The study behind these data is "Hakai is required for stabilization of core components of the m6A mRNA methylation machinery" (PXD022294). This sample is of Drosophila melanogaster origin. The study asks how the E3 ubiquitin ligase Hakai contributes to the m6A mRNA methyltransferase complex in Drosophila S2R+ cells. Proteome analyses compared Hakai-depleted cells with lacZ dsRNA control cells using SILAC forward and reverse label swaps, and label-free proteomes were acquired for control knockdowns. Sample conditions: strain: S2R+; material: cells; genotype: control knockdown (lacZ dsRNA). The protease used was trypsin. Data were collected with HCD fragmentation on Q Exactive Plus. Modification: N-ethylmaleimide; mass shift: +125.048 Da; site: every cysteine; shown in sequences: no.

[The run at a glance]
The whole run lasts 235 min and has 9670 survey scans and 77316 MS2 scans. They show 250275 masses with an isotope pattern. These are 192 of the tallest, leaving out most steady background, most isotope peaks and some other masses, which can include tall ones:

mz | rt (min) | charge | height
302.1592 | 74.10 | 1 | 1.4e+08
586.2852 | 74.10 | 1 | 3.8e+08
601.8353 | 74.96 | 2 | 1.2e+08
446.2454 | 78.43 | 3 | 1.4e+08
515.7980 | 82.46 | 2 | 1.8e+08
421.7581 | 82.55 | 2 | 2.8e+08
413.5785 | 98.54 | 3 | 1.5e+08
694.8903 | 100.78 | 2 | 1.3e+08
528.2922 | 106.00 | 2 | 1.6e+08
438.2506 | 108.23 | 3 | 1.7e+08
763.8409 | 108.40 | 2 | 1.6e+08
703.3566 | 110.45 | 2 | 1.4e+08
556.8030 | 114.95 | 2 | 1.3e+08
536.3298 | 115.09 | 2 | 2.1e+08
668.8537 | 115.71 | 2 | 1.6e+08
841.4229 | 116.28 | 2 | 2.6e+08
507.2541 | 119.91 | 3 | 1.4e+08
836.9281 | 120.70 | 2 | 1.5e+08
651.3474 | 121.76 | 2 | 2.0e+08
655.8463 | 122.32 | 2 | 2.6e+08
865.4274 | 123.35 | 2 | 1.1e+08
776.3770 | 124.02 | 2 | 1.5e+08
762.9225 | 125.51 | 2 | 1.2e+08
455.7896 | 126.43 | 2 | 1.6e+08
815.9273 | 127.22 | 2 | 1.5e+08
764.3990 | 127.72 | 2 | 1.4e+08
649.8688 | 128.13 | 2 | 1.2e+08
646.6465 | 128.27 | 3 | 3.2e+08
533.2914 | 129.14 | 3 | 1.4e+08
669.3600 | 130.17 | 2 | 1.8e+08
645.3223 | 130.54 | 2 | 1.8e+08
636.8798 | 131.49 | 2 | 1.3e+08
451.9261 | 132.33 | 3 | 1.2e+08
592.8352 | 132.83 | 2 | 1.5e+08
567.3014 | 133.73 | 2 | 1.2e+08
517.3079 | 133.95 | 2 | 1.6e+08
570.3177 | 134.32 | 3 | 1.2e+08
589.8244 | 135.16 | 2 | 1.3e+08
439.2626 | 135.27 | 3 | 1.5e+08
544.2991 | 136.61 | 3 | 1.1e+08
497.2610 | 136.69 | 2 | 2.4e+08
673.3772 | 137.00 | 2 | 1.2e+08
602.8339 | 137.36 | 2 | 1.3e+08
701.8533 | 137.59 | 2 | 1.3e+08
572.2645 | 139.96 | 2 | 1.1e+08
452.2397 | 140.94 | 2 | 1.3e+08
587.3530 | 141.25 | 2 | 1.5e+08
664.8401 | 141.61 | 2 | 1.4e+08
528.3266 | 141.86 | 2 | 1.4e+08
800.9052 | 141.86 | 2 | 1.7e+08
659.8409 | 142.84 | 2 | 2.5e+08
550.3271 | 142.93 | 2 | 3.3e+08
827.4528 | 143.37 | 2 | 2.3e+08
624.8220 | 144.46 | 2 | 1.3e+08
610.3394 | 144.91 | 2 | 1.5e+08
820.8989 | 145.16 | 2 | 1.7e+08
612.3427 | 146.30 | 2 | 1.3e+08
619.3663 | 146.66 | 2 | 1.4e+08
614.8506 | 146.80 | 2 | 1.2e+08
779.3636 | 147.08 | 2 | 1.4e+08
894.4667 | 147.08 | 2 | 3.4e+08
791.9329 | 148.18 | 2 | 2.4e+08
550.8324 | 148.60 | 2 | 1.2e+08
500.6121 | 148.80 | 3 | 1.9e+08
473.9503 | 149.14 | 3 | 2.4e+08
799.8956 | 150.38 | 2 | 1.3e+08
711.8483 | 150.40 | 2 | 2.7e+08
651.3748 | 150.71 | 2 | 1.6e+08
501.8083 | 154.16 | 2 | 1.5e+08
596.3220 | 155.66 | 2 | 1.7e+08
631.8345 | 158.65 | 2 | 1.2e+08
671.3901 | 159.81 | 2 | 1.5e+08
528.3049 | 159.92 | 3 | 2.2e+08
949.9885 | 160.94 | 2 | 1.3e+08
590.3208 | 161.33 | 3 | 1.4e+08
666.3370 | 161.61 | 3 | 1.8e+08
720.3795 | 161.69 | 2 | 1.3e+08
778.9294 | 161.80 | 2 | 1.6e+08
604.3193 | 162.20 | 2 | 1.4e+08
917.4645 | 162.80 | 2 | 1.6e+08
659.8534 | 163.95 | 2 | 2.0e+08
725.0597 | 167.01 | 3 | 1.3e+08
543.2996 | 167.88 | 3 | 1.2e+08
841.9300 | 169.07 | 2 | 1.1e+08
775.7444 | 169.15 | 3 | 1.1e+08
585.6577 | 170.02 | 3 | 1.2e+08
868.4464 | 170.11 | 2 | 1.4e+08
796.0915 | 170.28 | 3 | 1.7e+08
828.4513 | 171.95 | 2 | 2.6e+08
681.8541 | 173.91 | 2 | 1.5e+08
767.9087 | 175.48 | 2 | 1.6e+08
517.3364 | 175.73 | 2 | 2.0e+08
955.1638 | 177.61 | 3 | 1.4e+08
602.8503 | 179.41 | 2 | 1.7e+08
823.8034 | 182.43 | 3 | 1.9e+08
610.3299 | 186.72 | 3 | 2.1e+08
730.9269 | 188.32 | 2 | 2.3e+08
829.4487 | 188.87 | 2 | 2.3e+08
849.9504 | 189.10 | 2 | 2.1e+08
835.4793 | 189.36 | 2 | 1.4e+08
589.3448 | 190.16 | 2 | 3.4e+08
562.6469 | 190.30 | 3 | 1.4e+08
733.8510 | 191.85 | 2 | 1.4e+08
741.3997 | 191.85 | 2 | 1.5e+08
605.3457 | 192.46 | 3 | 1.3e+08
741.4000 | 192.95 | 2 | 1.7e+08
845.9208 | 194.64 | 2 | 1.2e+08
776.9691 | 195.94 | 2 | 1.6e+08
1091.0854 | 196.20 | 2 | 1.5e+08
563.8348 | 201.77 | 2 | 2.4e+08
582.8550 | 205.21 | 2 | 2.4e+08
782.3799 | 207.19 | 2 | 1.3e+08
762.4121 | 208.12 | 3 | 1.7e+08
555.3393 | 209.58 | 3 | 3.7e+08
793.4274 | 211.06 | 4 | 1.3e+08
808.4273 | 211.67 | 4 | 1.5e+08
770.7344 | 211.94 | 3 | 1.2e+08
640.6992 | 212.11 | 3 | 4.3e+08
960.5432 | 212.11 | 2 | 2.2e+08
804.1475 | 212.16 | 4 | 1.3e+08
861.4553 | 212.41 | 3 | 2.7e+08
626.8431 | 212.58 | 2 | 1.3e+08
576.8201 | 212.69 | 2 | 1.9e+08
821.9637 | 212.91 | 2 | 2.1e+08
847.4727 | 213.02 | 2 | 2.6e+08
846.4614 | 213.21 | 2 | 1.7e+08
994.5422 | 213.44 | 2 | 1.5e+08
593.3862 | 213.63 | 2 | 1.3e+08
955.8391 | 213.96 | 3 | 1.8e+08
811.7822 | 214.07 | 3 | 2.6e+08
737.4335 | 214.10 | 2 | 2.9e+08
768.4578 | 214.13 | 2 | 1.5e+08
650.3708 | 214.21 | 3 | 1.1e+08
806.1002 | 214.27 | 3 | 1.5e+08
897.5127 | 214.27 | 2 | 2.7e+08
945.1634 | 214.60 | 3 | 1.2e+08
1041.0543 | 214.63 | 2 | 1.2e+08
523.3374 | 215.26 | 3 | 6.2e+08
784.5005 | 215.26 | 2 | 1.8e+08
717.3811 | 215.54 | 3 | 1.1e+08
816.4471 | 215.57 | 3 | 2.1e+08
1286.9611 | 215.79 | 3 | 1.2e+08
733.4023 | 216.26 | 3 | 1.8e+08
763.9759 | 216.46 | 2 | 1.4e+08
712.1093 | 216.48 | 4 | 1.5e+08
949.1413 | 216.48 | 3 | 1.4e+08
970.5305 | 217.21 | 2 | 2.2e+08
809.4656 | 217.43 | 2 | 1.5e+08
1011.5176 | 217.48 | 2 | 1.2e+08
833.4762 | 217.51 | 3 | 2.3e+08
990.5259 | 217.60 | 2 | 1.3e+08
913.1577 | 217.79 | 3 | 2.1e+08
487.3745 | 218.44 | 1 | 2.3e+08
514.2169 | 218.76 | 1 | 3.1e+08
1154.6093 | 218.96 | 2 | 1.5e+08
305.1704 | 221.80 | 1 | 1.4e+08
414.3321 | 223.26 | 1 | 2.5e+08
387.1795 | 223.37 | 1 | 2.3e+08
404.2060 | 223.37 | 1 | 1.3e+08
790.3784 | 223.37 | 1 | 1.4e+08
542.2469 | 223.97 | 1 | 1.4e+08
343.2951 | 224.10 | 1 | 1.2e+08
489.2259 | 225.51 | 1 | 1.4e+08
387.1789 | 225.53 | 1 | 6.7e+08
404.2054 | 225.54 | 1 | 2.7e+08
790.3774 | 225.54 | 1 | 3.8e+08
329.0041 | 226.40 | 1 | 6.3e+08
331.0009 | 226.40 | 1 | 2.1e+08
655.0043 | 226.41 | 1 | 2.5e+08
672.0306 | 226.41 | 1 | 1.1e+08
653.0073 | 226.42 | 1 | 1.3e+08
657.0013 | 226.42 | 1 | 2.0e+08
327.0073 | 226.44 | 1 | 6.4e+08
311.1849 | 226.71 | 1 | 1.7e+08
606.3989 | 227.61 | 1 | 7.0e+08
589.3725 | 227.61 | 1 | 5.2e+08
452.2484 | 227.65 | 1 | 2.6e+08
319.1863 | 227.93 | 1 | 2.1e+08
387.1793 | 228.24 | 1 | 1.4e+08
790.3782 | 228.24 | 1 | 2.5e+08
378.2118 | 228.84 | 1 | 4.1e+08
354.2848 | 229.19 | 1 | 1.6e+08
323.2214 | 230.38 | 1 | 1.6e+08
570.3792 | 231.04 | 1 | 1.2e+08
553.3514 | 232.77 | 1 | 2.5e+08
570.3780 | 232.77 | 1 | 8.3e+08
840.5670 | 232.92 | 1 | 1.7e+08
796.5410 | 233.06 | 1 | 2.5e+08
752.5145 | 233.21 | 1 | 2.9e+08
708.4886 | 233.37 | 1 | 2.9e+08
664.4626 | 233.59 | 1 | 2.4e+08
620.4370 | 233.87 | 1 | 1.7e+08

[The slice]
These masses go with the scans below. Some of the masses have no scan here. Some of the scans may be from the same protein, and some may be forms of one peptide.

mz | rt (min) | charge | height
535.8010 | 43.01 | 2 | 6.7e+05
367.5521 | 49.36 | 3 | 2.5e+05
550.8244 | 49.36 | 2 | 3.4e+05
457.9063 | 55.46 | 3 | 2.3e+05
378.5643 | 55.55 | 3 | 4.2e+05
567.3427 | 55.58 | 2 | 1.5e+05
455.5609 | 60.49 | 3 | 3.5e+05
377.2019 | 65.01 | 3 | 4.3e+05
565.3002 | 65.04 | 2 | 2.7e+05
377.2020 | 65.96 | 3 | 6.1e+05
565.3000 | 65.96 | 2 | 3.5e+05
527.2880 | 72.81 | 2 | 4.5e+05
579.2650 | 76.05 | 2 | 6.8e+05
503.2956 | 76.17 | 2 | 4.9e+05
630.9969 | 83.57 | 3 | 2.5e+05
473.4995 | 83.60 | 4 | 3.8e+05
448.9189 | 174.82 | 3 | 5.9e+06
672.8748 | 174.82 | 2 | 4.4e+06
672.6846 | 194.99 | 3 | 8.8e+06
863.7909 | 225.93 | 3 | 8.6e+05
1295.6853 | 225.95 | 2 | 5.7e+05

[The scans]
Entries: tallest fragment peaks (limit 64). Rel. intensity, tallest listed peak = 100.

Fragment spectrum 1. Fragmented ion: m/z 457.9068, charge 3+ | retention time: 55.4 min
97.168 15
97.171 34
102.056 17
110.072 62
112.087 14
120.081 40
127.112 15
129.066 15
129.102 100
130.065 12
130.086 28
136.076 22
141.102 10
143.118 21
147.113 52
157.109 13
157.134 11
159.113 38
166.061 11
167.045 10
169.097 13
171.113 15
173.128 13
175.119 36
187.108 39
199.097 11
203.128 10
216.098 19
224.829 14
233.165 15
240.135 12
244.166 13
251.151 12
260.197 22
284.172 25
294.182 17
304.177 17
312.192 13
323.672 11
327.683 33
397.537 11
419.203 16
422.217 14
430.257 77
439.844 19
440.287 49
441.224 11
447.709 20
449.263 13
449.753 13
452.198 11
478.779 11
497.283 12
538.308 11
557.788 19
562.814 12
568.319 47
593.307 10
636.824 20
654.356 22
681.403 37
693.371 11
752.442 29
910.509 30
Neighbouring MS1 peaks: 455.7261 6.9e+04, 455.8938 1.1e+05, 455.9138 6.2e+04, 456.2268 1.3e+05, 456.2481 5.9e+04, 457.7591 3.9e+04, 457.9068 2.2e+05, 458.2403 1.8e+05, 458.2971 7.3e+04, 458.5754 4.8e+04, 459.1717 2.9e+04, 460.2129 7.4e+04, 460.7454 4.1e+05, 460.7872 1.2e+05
Peak identities: {"y(1) +K": 147.113, "y(2) +H": 284.172, "y(4) +NV": 497.283, "y(5) +A": 568.319, "y(6) +I": 681.403, "y(7) +A": 752.442, "y(9) +GT": 910.509, "y(11)^2 +GM[+15.9949]": 557.788, "y(12)^2 +A": 593.307, "y(13)^2 +S": 636.824, "b(2) +VS": 187.108, "y(1)-H2O": 129.102, "y(1)-NH3": 130.086, "b(2)-H2O": 169.097, "b(3)-H2O": 240.135, "a(2)": 159.113, "internal-SAG": 216.098, "internal-ANVH": 422.217, "H immonium": 110.072}
Candidates:
1) VSAGM[+15.9949]GTAIANVHK, probability 99%
From: HEAT repeat-containing protein 5A (Heatr5, A0A0B4KGF6)

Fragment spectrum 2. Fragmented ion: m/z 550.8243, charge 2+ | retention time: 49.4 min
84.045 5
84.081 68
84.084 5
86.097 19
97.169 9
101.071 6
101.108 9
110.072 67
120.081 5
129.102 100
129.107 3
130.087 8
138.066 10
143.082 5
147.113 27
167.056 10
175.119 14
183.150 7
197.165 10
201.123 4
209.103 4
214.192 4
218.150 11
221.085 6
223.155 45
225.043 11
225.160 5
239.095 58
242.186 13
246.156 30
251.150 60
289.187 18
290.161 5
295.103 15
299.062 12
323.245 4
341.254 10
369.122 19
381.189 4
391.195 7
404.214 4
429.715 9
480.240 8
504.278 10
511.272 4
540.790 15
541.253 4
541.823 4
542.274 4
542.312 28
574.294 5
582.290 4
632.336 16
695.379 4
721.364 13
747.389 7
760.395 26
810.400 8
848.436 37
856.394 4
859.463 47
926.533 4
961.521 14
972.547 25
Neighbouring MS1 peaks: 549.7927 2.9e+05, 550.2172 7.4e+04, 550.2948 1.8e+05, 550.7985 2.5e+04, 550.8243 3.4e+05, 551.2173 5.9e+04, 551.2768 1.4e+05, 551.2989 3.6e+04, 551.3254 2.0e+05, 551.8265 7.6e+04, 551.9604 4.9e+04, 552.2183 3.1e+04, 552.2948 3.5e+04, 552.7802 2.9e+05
Peak identities: {"y(1) +R": 175.119, "y(3) +SE": 391.195, "y(4) +L": 504.278, "y(5) +Q": 632.336, "y(6) +Q": 760.395, "y(7) +V": 859.463, "y(8) +L": 972.547, "b(2) +KL": 242.186, "b(3) +V": 341.254, "b(8)": 926.533, "b(2)-NH3": 225.160, "b(3)-H2O": 323.245, "a(1)": 101.108, "a(2)": 214.192, "p-H2O^2": 541.823, "p-NH3^2": 542.312, "E-H2O immonium": 84.045, "K-NH3 immonium": 84.081, "L/I immonium": 86.097, "Q immonium": 101.071}
Candidates:
1) KLVQQLSER, probability 99%
From: HEAT repeat-containing protein 5A (Heatr5, A0A0B4KGF6)
Probable second peptide in the scan: HLTTEIDAAK/2 at m/z 549.79, with y(1) 147.113, y(2) 218.150, b(2) 251.150, y(3) 289.187, y(4) 404.214, b(5) 582.290, y(7) 747.389, b(7) 810.400, y(8) 848.436, y(9) 961.521

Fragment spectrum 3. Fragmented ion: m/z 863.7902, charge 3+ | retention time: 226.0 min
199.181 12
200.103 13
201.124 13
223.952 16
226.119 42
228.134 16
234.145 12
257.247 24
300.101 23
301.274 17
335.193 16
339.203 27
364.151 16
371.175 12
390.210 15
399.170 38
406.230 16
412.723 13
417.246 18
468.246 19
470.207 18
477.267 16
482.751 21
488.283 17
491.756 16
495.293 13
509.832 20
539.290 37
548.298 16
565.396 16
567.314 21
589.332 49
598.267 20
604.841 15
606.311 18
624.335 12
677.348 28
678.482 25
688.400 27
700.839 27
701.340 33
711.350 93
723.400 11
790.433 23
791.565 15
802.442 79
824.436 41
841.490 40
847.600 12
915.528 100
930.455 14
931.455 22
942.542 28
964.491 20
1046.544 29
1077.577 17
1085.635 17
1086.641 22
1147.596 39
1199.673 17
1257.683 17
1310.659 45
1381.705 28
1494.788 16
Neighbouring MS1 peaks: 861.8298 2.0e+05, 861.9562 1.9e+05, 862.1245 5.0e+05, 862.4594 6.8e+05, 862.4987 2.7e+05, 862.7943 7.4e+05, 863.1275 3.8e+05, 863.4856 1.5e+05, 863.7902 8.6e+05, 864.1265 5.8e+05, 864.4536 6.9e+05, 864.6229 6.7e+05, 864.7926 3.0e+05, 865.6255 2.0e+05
Peak identities: {"y(2) +SK": 234.145, "y(3) +T": 335.193, "y(4) +A": 406.230, "y(5) +A": 477.267, "y(6) +E": 606.311, "y(7) +A": 677.348, "y(8) +L": 790.433, "y(10) +QQ": 1046.544, "y(11) +T": 1147.596, "y(12) +Y": 1310.659, "y(13) +A": 1381.705, "y(14) +L": 1494.788, "b(2) +CA": 300.101, "b(3) +V": 399.170, "b(4) +A": 470.207, "b(5) +Q": 598.267, "b(6) +L": 711.350, "b(7) +L": 824.436, "b(9)-H2O": 964.491, "b(10)-H2O": 1077.577, "a(3)": 371.175}
Candidates:
1) CAVAQLLGTLLAYTQQLAEAATSK, probability 99%
From: HEAT repeat-containing protein 5A (Heatr5, A0A0B4KGF6)

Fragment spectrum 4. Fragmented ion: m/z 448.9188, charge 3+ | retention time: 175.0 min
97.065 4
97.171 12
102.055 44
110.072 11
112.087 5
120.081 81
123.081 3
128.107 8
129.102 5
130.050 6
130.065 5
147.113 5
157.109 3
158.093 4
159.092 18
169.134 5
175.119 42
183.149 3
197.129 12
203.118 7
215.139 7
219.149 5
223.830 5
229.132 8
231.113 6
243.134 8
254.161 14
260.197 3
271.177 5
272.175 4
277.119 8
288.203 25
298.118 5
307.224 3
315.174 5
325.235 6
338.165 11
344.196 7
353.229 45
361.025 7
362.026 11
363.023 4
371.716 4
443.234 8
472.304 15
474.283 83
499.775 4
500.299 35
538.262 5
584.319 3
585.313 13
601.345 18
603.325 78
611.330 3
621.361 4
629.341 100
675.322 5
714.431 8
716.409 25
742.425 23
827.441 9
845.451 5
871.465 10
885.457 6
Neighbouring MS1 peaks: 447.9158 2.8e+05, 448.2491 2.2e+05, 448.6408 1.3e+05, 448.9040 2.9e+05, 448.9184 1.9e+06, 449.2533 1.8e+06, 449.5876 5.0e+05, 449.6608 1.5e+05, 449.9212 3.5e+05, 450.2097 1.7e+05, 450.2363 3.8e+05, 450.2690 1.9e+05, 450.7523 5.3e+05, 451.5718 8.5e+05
Peak identities: {"y(1) +R": 175.119, "y(2) +L": 288.203, "y(3) +W": 474.283, "y(4) +E": 603.325, "y(5) +L": 716.409, "y(6) +E": 845.451, "b(2) +RP": 254.161, "b(3) +V": 353.229, "b(4) +F": 500.299, "b(5) +E": 629.341, "b(5)^2": 315.174, "b(6) +L": 742.425, "b(6)^2": 371.716, "b(7) +E": 871.465, "y(1)-H2O": 157.109, "y(1)-NH3": 158.093, "y(2)-NH3": 271.177, "y(3)-NH3^2": 229.132, "y(4)-H2O": 585.313, "y(6)-H2O": 827.441, "b(5)-H2O": 611.330, "a(3)": 325.235, "a(4)": 472.304, "a(5)": 601.345, "a(6)": 714.431, "internal-PV-CO": 169.134, "internal-PV": 197.129, "internal-EL-CO": 215.139, "internal-EL": 243.134, "internal-FE": 277.119, "internal-PVF": 344.196, "E immonium": 102.055, "R-NH3 immonium": 112.087, "F immonium": 120.081, "W immonium": 159.092}
Candidates:
1) RPVFELEWLR, probability 99%
From: HEAT repeat-containing protein 5A (Heatr5, A0A0B4KGF6)

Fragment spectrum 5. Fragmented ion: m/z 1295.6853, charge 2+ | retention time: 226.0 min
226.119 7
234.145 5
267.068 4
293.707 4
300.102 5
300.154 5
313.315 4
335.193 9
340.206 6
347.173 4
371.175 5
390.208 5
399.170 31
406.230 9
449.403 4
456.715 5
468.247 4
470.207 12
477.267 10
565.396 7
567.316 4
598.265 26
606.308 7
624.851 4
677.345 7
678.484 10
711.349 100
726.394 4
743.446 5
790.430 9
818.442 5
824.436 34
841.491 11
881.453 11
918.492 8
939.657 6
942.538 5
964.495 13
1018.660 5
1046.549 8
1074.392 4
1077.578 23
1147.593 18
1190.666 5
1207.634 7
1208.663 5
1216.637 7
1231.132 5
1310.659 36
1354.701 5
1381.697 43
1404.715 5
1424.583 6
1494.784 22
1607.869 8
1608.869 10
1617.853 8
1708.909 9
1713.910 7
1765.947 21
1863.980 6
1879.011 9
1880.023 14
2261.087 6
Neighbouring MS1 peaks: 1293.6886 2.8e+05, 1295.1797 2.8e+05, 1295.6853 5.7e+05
Peak identities: {"y(2) +SK": 234.145, "y(3) +T": 335.193, "y(4) +A": 406.230, "y(5) +A": 477.267, "y(6) +E": 606.308, "y(7) +A": 677.345, "y(8) +L": 790.430, "y(9) +Q": 918.492, "y(10) +Q": 1046.549, "y(11) +T": 1147.593, "y(12) +Y": 1310.659, "y(13) +A": 1381.697, "y(14) +L": 1494.784, "y(15) +L": 1607.869, "y(16) +T": 1708.909, "y(17) +G": 1765.947, "y(18) +L": 1879.011, "b(2) +CA": 300.102, "b(3) +V": 399.170, "b(4) +A": 470.207, "b(5) +Q": 598.265, "b(6) +L": 711.349, "b(7) +L": 824.436, "b(8) +G": 881.453, "b(11) +TLL": 1208.663, "b(9)-H2O": 964.495, "b(10)-H2O": 1077.578, "b(11)-H2O": 1190.666, "a(3)": 371.175, "y(15) isotope": 1608.869, "y(18) isotope": 1880.023}
Candidates:
1) CAVAQLLGTLLAYTQQLAEAATSK via the M+1 peak, probability 99%
From: HEAT repeat-containing protein 5A (Heatr5, A0A0B4KGF6)

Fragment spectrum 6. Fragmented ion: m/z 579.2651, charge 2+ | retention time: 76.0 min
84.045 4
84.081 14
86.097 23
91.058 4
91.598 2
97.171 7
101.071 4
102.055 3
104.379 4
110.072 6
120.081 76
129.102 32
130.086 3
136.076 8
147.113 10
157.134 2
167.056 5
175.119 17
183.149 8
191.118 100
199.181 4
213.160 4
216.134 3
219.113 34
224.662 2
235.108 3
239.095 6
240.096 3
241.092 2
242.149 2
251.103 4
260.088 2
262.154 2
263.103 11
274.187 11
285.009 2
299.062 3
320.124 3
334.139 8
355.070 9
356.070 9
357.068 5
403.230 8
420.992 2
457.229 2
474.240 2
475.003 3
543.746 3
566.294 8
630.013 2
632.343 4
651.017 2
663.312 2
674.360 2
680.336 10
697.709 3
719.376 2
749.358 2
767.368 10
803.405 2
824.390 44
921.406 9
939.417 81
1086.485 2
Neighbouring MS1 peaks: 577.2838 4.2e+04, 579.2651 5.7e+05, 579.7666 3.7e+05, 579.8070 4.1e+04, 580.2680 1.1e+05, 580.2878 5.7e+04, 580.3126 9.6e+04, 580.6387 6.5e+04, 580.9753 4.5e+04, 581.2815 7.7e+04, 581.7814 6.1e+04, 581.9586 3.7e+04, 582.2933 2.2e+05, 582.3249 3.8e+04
Peak identities: {"y(1) +R": 175.119, "y(2) +V": 274.187, "y(3) +E": 403.230, "y(4) +Y": 566.294, "y(5) +N": 680.336, "y(6) +S": 767.368, "y(7) +G": 824.390, "y(8) +D": 939.417, "y(9) +F": 1086.485, "y(9)^2": 543.746, "b(2) +AF": 219.113, "b(3) +D": 334.139, "y(5)-NH3": 663.312, "y(6)-H2O": 749.358, "y(8)-H2O": 921.406, "a(2)": 191.118, "internal-FD-CO": 235.108, "internal-DGS": 260.088, "internal-FD": 263.103, "internal-FDG": 320.124, "E-H2O immonium": 84.045, "E immonium": 102.055, "F immonium": 120.081, "Y immonium": 136.076}
Candidates:
1) AFDGSNYEVR, probability 99%
From: HEAT repeat-containing protein 5A (Heatr5, A0A0B4KGF6)

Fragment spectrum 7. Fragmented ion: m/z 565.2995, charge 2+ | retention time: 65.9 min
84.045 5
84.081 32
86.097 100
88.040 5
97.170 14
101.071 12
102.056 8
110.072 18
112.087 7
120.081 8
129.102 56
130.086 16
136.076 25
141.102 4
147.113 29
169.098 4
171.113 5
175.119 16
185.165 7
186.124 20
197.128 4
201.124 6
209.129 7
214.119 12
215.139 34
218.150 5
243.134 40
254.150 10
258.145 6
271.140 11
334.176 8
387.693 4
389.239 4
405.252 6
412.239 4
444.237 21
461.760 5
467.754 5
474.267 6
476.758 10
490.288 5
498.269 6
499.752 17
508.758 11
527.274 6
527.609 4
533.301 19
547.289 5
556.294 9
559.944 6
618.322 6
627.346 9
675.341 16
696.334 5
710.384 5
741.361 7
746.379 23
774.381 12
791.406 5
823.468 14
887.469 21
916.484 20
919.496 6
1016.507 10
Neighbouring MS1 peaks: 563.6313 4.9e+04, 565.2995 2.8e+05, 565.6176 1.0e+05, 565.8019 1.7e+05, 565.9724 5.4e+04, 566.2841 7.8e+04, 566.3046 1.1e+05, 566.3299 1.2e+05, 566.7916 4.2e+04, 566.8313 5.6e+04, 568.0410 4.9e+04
Peak identities: {"y(1) +K": 147.113, "y(3) +LE": 389.239, "y(4) +T": 490.288, "y(5) +H": 627.346, "y(6) +M[+15.9949]": 774.381, "y(6)^2": 387.693, "y(7) +I": 887.469, "y(7)^2": 444.237, "y(8) +E": 1016.507, "y(8)^2": 508.758, "b(2) +IE": 243.134, "b(6)": 741.361, "y(1)-H2O": 129.102, "y(1)-NH3": 130.086, "y(2)-H2O": 258.145, "y(6)-CH4SO": 710.384, "y(7)-CH4SO": 823.468, "y(7)-CH4SO^2": 412.239, "y(8)-CH4SO^2": 476.758, "y(8)-H2O^2": 499.752, "a(2)": 215.139, "p-CH4SO^2": 533.301, "p-H2O^2": 556.294, "E-H2O immonium": 84.045, "K-NH3 immonium": 84.081, "L/I immonium": 86.097, "E immonium": 102.056, "H immonium": 110.072}
Candidates:
1) IEIM[+15.9949]HTLEK, probability 99%
From: HEAT repeat-containing protein 5A (Heatr5, A0A0B4KGF6)

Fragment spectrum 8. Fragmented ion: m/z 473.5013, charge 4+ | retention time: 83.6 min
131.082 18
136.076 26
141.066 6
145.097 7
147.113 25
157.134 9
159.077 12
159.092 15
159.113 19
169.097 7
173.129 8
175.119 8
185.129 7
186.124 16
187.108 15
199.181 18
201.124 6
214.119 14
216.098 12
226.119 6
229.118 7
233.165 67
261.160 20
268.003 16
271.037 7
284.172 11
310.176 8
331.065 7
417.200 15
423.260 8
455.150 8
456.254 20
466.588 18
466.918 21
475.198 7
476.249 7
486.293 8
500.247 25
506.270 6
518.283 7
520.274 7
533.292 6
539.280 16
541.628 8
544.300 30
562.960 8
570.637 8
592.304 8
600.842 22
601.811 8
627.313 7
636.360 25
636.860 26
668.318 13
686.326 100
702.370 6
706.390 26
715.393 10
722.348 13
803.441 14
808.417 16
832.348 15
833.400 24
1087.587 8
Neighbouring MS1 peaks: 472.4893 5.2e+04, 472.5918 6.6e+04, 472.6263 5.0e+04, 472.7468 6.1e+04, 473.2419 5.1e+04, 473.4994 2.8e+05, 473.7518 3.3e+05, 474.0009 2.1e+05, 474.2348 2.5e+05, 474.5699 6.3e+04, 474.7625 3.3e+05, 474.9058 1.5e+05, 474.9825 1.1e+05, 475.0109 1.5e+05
Relative to scan 1, this peptide measures about 519.28 Da heavier. Shared peaks include scan 1's b(2) and y(1). Shifted by that mass: that scan's y(2) to 803.441 (y(6) here), y(5) to 1087.587 (y(9) here).
Peak identities: {"y(1) +K": 147.113, "y(2) +Y": 310.176, "y(3) +I": 423.260, "y(6) +HKD": 803.441, "y(9) +ANV": 1087.587, "y(9)^2": 544.300, "y(10)^2 +I": 600.842, "y(11)^2 +A": 636.360, "y(13)^2 +GT": 715.393, "b(2) +VS": 187.108, "y(4)-H2O": 520.274, "y(13)-H2O^2": 706.390, "y(15)-H2O^2": 808.417, "b(2)-H2O": 169.097, "b(8)-CH4SO": 627.313, "a(2)": 159.113, "internal-SAG": 216.098, "Y immonium": 136.076, "y(11)^2 isotope": 636.860}
Candidates:
1) VSAGM[+15.9949]GTAIANVHKDIYK, probability 99%
From: HEAT repeat-containing protein 5A (Heatr5, A0A0B4KGF6)

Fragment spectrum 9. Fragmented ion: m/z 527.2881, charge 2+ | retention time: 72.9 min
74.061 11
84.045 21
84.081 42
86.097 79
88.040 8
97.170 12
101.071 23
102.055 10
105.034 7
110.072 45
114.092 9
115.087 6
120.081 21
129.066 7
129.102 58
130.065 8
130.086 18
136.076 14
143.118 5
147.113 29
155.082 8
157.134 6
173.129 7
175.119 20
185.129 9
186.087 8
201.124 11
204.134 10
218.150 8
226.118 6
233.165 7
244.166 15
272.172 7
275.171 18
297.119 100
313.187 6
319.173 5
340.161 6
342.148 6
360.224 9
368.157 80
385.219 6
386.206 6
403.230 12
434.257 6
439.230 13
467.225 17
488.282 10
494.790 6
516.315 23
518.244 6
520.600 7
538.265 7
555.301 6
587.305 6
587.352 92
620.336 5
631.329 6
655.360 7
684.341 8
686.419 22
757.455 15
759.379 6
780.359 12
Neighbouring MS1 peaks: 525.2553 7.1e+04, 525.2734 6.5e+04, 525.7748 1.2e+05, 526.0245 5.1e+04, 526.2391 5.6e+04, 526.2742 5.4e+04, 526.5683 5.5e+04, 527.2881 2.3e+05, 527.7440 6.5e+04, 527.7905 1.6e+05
Peak identities: {"y(1) +K": 147.113, "y(2) +G": 204.134, "y(3) +A": 275.171, "y(4) +Q": 403.230, "y(5) +I": 516.315, "y(6) +A": 587.352, "y(7) +V": 686.419, "y(8) +A": 757.455, "b(3) +[-17.0265]-QGQ": 297.119, "b(4) +A": 368.157, "b(5) +V": 467.225, "b(6) +A": 538.265, "y(1)-H2O": 129.102, "y(1)-NH3": 130.086, "y(4)-H2O": 385.219, "y(4)-NH3": 386.206, "a(1)": 84.045, "a(4)": 340.161, "a(5)": 439.230, "internal-AG": 129.066, "internal-AI-CO": 157.134, "internal-AI": 185.129, "internal-GQ": 186.087, "internal-AIQ": 313.187, "K-NH3 immonium": 84.081, "L/I immonium": 86.097, "Q immonium": 101.071}
Candidates:
1) [-17.0265]-QGQAVAIQAGK, probability 99%
From: HEAT repeat-containing protein 5A (Heatr5, A0A0B4KGF6)

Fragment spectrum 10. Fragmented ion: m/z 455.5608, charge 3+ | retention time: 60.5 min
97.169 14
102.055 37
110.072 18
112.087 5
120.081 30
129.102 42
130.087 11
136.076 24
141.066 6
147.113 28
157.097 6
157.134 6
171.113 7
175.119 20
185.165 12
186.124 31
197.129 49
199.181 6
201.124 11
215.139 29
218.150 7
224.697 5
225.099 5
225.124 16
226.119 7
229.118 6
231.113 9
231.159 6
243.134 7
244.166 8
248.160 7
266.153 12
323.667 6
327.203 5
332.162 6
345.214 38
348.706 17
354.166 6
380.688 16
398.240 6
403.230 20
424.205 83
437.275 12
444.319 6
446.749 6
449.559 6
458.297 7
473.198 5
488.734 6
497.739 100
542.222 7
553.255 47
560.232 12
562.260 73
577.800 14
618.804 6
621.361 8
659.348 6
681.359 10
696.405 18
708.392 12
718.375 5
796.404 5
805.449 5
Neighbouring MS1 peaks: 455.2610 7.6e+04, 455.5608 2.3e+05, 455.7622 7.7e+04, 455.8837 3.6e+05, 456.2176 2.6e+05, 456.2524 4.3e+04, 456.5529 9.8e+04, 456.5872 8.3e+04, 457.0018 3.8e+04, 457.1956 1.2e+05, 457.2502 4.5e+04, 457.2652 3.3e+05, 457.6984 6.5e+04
Peak identities: {"y(1) +K": 147.113, "y(2) +T": 248.160, "y(3) +P": 345.214, "y(4) +L": 458.297, "y(5) +Y": 621.361, "y(6) +S": 708.392, "y(7) +P": 805.449, "y(7)^2": 403.230, "b(4)": 473.198, "b(5) +S": 560.232, "y(1)-H2O": 129.102, "y(1)-NH3": 130.087, "y(3)-H2O": 327.203, "y(10)-NH3^2": 553.255, "b(2)-NH3": 226.119, "b(5)-H2O": 542.222, "p-H2O^3": 449.559, "Y immonium": 136.076}
Candidates:
1) NKDDSPSYLPTK, probability 99%
From: HEAT repeat-containing protein 5A (Heatr5, A0A0B4KGF6)

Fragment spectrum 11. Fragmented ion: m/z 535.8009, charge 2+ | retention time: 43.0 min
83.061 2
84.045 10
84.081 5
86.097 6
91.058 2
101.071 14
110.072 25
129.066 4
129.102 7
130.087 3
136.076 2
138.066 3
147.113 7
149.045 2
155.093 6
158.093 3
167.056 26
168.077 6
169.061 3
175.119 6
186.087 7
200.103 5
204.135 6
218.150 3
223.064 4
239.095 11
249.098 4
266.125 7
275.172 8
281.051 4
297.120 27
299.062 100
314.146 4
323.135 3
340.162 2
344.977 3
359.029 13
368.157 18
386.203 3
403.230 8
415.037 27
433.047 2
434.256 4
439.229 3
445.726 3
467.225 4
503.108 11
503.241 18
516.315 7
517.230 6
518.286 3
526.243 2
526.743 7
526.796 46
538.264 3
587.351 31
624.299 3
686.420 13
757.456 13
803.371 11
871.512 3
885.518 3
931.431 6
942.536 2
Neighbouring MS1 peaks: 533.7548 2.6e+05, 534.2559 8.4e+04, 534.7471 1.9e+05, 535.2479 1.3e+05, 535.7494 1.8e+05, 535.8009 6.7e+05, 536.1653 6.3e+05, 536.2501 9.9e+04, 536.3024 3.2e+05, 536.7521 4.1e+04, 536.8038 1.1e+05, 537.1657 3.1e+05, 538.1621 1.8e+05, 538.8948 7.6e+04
Relative to scan 9, the neutral mass is about 17.03 Da heavier. The peaks in common include that scan's y(1), y(2), y(3), y(4), y(5), y(6), y(7) and y(8). Shifted by that mass: that scan's b(3) to 314.146.
Peak identities: {"y(1) +K": 147.113, "y(2) +G": 204.135, "y(3) +A": 275.172, "y(4) +Q": 403.230, "y(5) +I": 516.315, "y(6) +A": 587.351, "y(7) +V": 686.420, "y(8) +A": 757.456, "y(9) +Q": 885.518, "y(10) +G": 942.536, "b(2) +QG": 186.087, "b(3) +Q": 314.146, "y(1)-H2O": 129.102, "y(1)-NH3": 130.087, "y(4)-NH3": 386.203, "b(2)-H2O": 168.077, "b(2)-NH3": 169.061, "b(3)-NH3": 297.120, "b(4)-NH3": 368.157, "b(5)-NH3": 467.225, "b(6)-NH3": 538.264, "a(1)": 101.071, "a(2)": 158.093, "p-H2O^2": 526.796, "internal-AG": 129.066, "internal-QA": 200.103, "Q-NH3 immonium": 84.045, "K-NH3 immonium": 84.081, "L/I immonium": 86.097}
Candidates:
1) QGQAVAIQAGK, probability 99%
From: HEAT repeat-containing protein 5A (Heatr5, A0A0B4KGF6)

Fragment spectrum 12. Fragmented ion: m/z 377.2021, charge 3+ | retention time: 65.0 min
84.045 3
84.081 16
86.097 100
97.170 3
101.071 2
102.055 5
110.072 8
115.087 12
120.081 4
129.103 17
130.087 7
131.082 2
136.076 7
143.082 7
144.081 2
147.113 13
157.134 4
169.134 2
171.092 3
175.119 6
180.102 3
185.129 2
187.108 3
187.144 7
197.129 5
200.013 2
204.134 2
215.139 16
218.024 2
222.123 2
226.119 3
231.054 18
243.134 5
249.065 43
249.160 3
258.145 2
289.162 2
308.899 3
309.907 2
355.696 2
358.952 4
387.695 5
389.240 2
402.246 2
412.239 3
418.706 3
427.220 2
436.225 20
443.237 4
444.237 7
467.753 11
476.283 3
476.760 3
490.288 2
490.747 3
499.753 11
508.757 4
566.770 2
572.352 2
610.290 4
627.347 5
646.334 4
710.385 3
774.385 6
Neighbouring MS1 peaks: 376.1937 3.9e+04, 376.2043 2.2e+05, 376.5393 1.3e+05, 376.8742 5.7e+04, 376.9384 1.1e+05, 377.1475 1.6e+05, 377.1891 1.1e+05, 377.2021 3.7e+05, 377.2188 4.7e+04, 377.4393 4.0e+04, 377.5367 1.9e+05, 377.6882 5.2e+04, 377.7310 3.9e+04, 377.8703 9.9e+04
Same neutral mass as scan 7, at another charge. Shared peaks include scan 7's y(1), y(3), y(4), y(5), y(6), y(6)^2, y(7)^2 and y(8)^2.
Peak identities: {"y(1) +K": 147.113, "y(3) +LE": 389.240, "y(4) +T": 490.288, "y(5) +H": 627.347, "y(6) +M[+15.9949]": 774.385, "y(6)^2": 387.695, "y(7)^2 +I": 444.237, "y(8)^2 +E": 508.757, "b(2) +IE": 243.134, "y(1)-H2O": 129.103, "y(1)-NH3": 130.087, "y(2)-H2O": 258.145, "y(6)-CH4SO": 710.385, "y(6)-CH4SO^2": 355.696, "y(7)-CH4SO^2": 412.239, "y(8)-CH4SO^2": 476.760, "y(8)-H2O^2": 499.753, "a(2)": 215.139, "E-H2O immonium": 84.045, "K-NH3 immonium": 84.081, "L/I immonium": 86.097, "E immonium": 102.055, "H immonium": 110.072}
Candidates:
1) IEIM[+15.9949]HTLEK, probability 99%
From: HEAT repeat-containing protein 5A (Heatr5, A0A0B4KGF6)

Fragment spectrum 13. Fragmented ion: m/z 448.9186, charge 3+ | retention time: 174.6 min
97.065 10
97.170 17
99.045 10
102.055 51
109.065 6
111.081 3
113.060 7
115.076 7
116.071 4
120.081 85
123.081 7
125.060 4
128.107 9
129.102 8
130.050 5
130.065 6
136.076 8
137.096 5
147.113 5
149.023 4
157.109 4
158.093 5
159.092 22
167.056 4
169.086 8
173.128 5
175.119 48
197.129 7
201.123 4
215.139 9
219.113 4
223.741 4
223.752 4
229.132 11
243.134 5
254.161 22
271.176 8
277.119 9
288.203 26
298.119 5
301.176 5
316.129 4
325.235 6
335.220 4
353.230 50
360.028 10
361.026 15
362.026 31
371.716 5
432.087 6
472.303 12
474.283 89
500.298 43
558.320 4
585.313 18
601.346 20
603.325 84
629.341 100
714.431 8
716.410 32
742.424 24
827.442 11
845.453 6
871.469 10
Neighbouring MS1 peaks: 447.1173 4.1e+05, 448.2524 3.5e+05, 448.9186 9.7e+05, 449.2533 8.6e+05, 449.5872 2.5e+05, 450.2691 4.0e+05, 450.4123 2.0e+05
Same precursor as scan 4 and at about the same time. The peaks in common include scan 4's b(6)^2, b(7), y(1), y(2), y(3), y(4), y(5) and y(6).
Peak identities: {"y(1) +R": 175.119, "y(2) +L": 288.203, "y(3) +W": 474.283, "y(4) +E": 603.325, "y(5) +L": 716.410, "y(6) +E": 845.453, "b(2) +RP": 254.161, "b(3) +V": 353.230, "b(4) +F": 500.298, "b(5) +E": 629.341, "b(6) +L": 742.424, "b(6)^2": 371.716, "b(7) +E": 871.469, "y(1)-H2O": 157.109, "y(1)-NH3": 158.093, "y(2)-NH3": 271.176, "y(3)-NH3^2": 229.132, "y(4)-H2O": 585.313, "y(6)-H2O": 827.442, "b(3)-H2O": 335.220, "a(3)": 325.235, "a(4)": 472.303, "a(5)": 601.346, "a(6)": 714.431, "internal-PV": 197.129, "internal-EL-CO": 215.139, "internal-EL": 243.134, "internal-FE": 277.119, "internal-EW-H2O": 298.119, "internal-EW": 316.129, "E immonium": 102.055, "F immonium": 120.081, "W immonium": 159.092}
Candidates:
1) RPVFELEWLR, probability 99%
From: HEAT repeat-containing protein 5A (Heatr5, A0A0B4KGF6)

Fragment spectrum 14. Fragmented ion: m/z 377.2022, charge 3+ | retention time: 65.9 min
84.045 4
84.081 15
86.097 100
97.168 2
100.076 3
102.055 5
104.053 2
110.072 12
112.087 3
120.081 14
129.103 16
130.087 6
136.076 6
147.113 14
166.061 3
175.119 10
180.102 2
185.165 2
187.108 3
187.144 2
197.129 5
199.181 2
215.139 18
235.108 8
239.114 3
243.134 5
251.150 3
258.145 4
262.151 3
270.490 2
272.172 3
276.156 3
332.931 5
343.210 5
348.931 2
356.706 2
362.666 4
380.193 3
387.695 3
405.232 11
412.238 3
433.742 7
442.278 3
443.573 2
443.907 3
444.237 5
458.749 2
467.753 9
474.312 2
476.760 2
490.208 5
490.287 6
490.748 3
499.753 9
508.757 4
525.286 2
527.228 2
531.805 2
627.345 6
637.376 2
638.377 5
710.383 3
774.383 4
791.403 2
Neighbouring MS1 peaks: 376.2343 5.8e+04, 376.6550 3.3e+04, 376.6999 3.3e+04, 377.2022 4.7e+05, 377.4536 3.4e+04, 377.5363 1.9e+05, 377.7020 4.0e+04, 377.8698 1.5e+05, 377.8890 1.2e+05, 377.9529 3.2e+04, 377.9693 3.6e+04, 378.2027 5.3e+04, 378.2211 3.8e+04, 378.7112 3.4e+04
The same precursor as scan 12. Shared peaks include that scan's b(2), y(1), y(4), y(5), y(6), y(6)^2, y(7)^2 and y(8)^2.
Peak identities: {"y(1) +K": 147.113, "y(2) +E": 276.156, "y(4) +TL": 490.287, "y(5) +H": 627.345, "y(6) +M[+15.9949]": 774.383, "y(6)^2": 387.695, "y(7)^2 +I": 444.237, "y(8)^2 +E": 508.757, "b(2) +IE": 243.134, "y(1)-H2O": 129.103, "y(1)-NH3": 130.087, "y(2)-H2O": 258.145, "y(6)-CH4SO": 710.383, "y(7)-CH4SO^2": 412.238, "y(8)-CH4SO^2": 476.760, "y(8)-H2O^2": 499.753, "a(2)": 215.139, "internal-HT": 239.114, "internal-EIM[+15.9949]H": 527.228, "E-H2O immonium": 84.045, "K-NH3 immonium": 84.081, "L/I immonium": 86.097, "E immonium": 102.055, "M immonium": 104.053, "H immonium": 110.072}
Candidates:
1) IEIM[+15.9949]HTLEK, probability 99%
From: HEAT repeat-containing protein 5A (Heatr5, A0A0B4KGF6)

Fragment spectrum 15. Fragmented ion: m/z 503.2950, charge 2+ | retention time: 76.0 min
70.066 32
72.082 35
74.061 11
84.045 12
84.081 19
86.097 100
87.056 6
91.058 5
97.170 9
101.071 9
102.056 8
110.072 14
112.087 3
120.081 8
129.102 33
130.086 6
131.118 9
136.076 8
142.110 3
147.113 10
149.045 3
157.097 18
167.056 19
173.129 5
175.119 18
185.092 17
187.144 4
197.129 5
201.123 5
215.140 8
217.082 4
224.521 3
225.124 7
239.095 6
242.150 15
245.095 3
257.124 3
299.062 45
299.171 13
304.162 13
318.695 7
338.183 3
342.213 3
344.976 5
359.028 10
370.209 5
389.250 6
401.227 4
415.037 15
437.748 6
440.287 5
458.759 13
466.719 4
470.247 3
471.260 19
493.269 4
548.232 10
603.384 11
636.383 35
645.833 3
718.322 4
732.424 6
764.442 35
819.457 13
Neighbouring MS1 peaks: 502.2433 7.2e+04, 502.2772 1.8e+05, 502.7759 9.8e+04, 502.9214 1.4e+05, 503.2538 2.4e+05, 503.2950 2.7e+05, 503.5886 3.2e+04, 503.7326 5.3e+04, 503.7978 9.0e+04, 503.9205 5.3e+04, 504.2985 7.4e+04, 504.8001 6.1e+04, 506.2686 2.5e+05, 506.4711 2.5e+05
Peak identities: {"y(1) +R": 175.119, "y(6)": 636.383, "y(6)^2": 318.695, "y(8) +GA": 764.442, "b(2) +IQ": 242.150, "b(3) +G": 299.171, "b(4) +A": 370.209, "b(2)-NH3": 225.124, "a(4)": 342.213, "internal-QGA": 257.124, "P immonium": 70.066, "Q-NH3 immonium": 84.045, "L/I immonium": 86.097, "Q immonium": 101.071, "R-NH3 immonium": 112.087}
Candidates:
1) IQGAPGPPIR, probability 90%
From: HEAT repeat-containing protein 5A (Heatr5, A0A0B4KGF6)

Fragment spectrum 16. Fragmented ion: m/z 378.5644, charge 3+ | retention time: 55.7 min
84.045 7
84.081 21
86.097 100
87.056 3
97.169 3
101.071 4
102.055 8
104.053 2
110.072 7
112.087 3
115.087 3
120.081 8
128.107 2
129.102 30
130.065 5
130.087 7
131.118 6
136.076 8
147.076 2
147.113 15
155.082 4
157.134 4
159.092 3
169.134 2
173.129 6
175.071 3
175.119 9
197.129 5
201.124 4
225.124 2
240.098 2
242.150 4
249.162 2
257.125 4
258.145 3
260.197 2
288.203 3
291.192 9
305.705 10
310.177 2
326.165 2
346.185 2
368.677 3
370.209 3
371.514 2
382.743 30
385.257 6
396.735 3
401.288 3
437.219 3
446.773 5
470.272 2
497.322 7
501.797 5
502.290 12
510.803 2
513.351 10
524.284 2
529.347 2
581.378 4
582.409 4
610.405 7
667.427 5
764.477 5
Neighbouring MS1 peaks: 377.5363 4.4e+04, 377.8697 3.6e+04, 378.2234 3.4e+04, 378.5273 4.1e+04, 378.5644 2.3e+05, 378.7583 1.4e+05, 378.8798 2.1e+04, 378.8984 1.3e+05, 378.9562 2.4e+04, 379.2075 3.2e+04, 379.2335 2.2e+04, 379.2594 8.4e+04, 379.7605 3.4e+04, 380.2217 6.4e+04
Compared with scan 15, the neutral mass is about 128.10 Da heavier. Shared peaks include scan 15's b(2) and b(4). Shifted by that mass, divided by the ion's charge: that scan's y(6) to 764.477 (y(7) here), y(6)^2 to 382.743 (y(7)^2 here).
Peak identities: {"y(1) +K": 147.113, "y(4) +PIR": 513.351, "y(5) +P": 610.405, "y(5)^2": 305.705, "y(6) +G": 667.427, "y(7) +P": 764.477, "y(7)^2": 382.743, "y(9)^2 +GA": 446.773, "y(10)^2 +Q": 510.803, "b(2) +IQ": 242.150, "b(4) +GA": 370.209, "b(6) +PG": 524.284, "y(1)-H2O": 129.102, "y(1)-NH3": 130.087, "y(10)-NH3^2": 502.290, "b(2)-NH3": 225.124, "internal-PG": 155.082, "internal-QGA": 257.125, "Q-NH3 immonium": 84.045, "K-NH3 immonium": 84.081, "L/I immonium": 86.097, "Q immonium": 101.071, "R-NH3 immonium": 112.087}
Candidates:
1) IQGAPGPPIRK, probability 99%
From: HEAT repeat-containing protein 5A (Heatr5, A0A0B4KGF6)

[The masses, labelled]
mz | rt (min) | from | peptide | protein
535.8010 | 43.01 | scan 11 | QGQAVAIQAGK | Heatr5
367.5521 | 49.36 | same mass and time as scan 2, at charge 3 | KLVQQLSER | Heatr5
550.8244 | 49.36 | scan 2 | KLVQQLSER | Heatr5
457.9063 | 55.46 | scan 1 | VSAGM[+15.9949]GTAIANVHK | Heatr5
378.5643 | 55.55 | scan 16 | IQGAPGPPIRK | Heatr5
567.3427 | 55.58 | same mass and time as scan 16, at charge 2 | IQGAPGPPIRK | Heatr5
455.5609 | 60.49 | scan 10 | NKDDSPSYLPTK | Heatr5
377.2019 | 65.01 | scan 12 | IEIM[+15.9949]HTLEK | Heatr5
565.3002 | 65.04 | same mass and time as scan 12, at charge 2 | IEIM[+15.9949]HTLEK | Heatr5
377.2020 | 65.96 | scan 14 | IEIM[+15.9949]HTLEK | Heatr5
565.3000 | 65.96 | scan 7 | IEIM[+15.9949]HTLEK | Heatr5
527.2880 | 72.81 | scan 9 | [-17.0265]-QGQAVAIQAGK | Heatr5
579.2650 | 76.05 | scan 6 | AFDGSNYEVR | Heatr5
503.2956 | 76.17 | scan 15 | IQGAPGPPIR | Heatr5
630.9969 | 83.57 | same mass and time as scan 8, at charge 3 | VSAGM[+15.9949]GTAIANVHKDIYK | Heatr5
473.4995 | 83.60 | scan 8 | VSAGM[+15.9949]GTAIANVHKDIYK | Heatr5
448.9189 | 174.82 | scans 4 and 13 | RPVFELEWLR | Heatr5
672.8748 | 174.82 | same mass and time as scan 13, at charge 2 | RPVFELEWLR | Heatr5
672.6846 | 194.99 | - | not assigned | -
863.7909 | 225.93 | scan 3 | CAVAQLLGTLLAYTQQLAEAATSK | Heatr5
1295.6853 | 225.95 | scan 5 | CAVAQLLGTLLAYTQQLAEAATSK via the M+1 peak | Heatr5

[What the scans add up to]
- Scans 1, 2, 3, 4, 5, 6, 7, 8, 9, 10, 11, 12, 13, 14, 15 and 16: 11 peptides of HEAT repeat-containing protein 5A (Heatr5, A0A0B4KGF6). These scans cover residues 70-79, 99-118, 149-160, 202-228, 274-307 and 310-320 of its 2172 residues.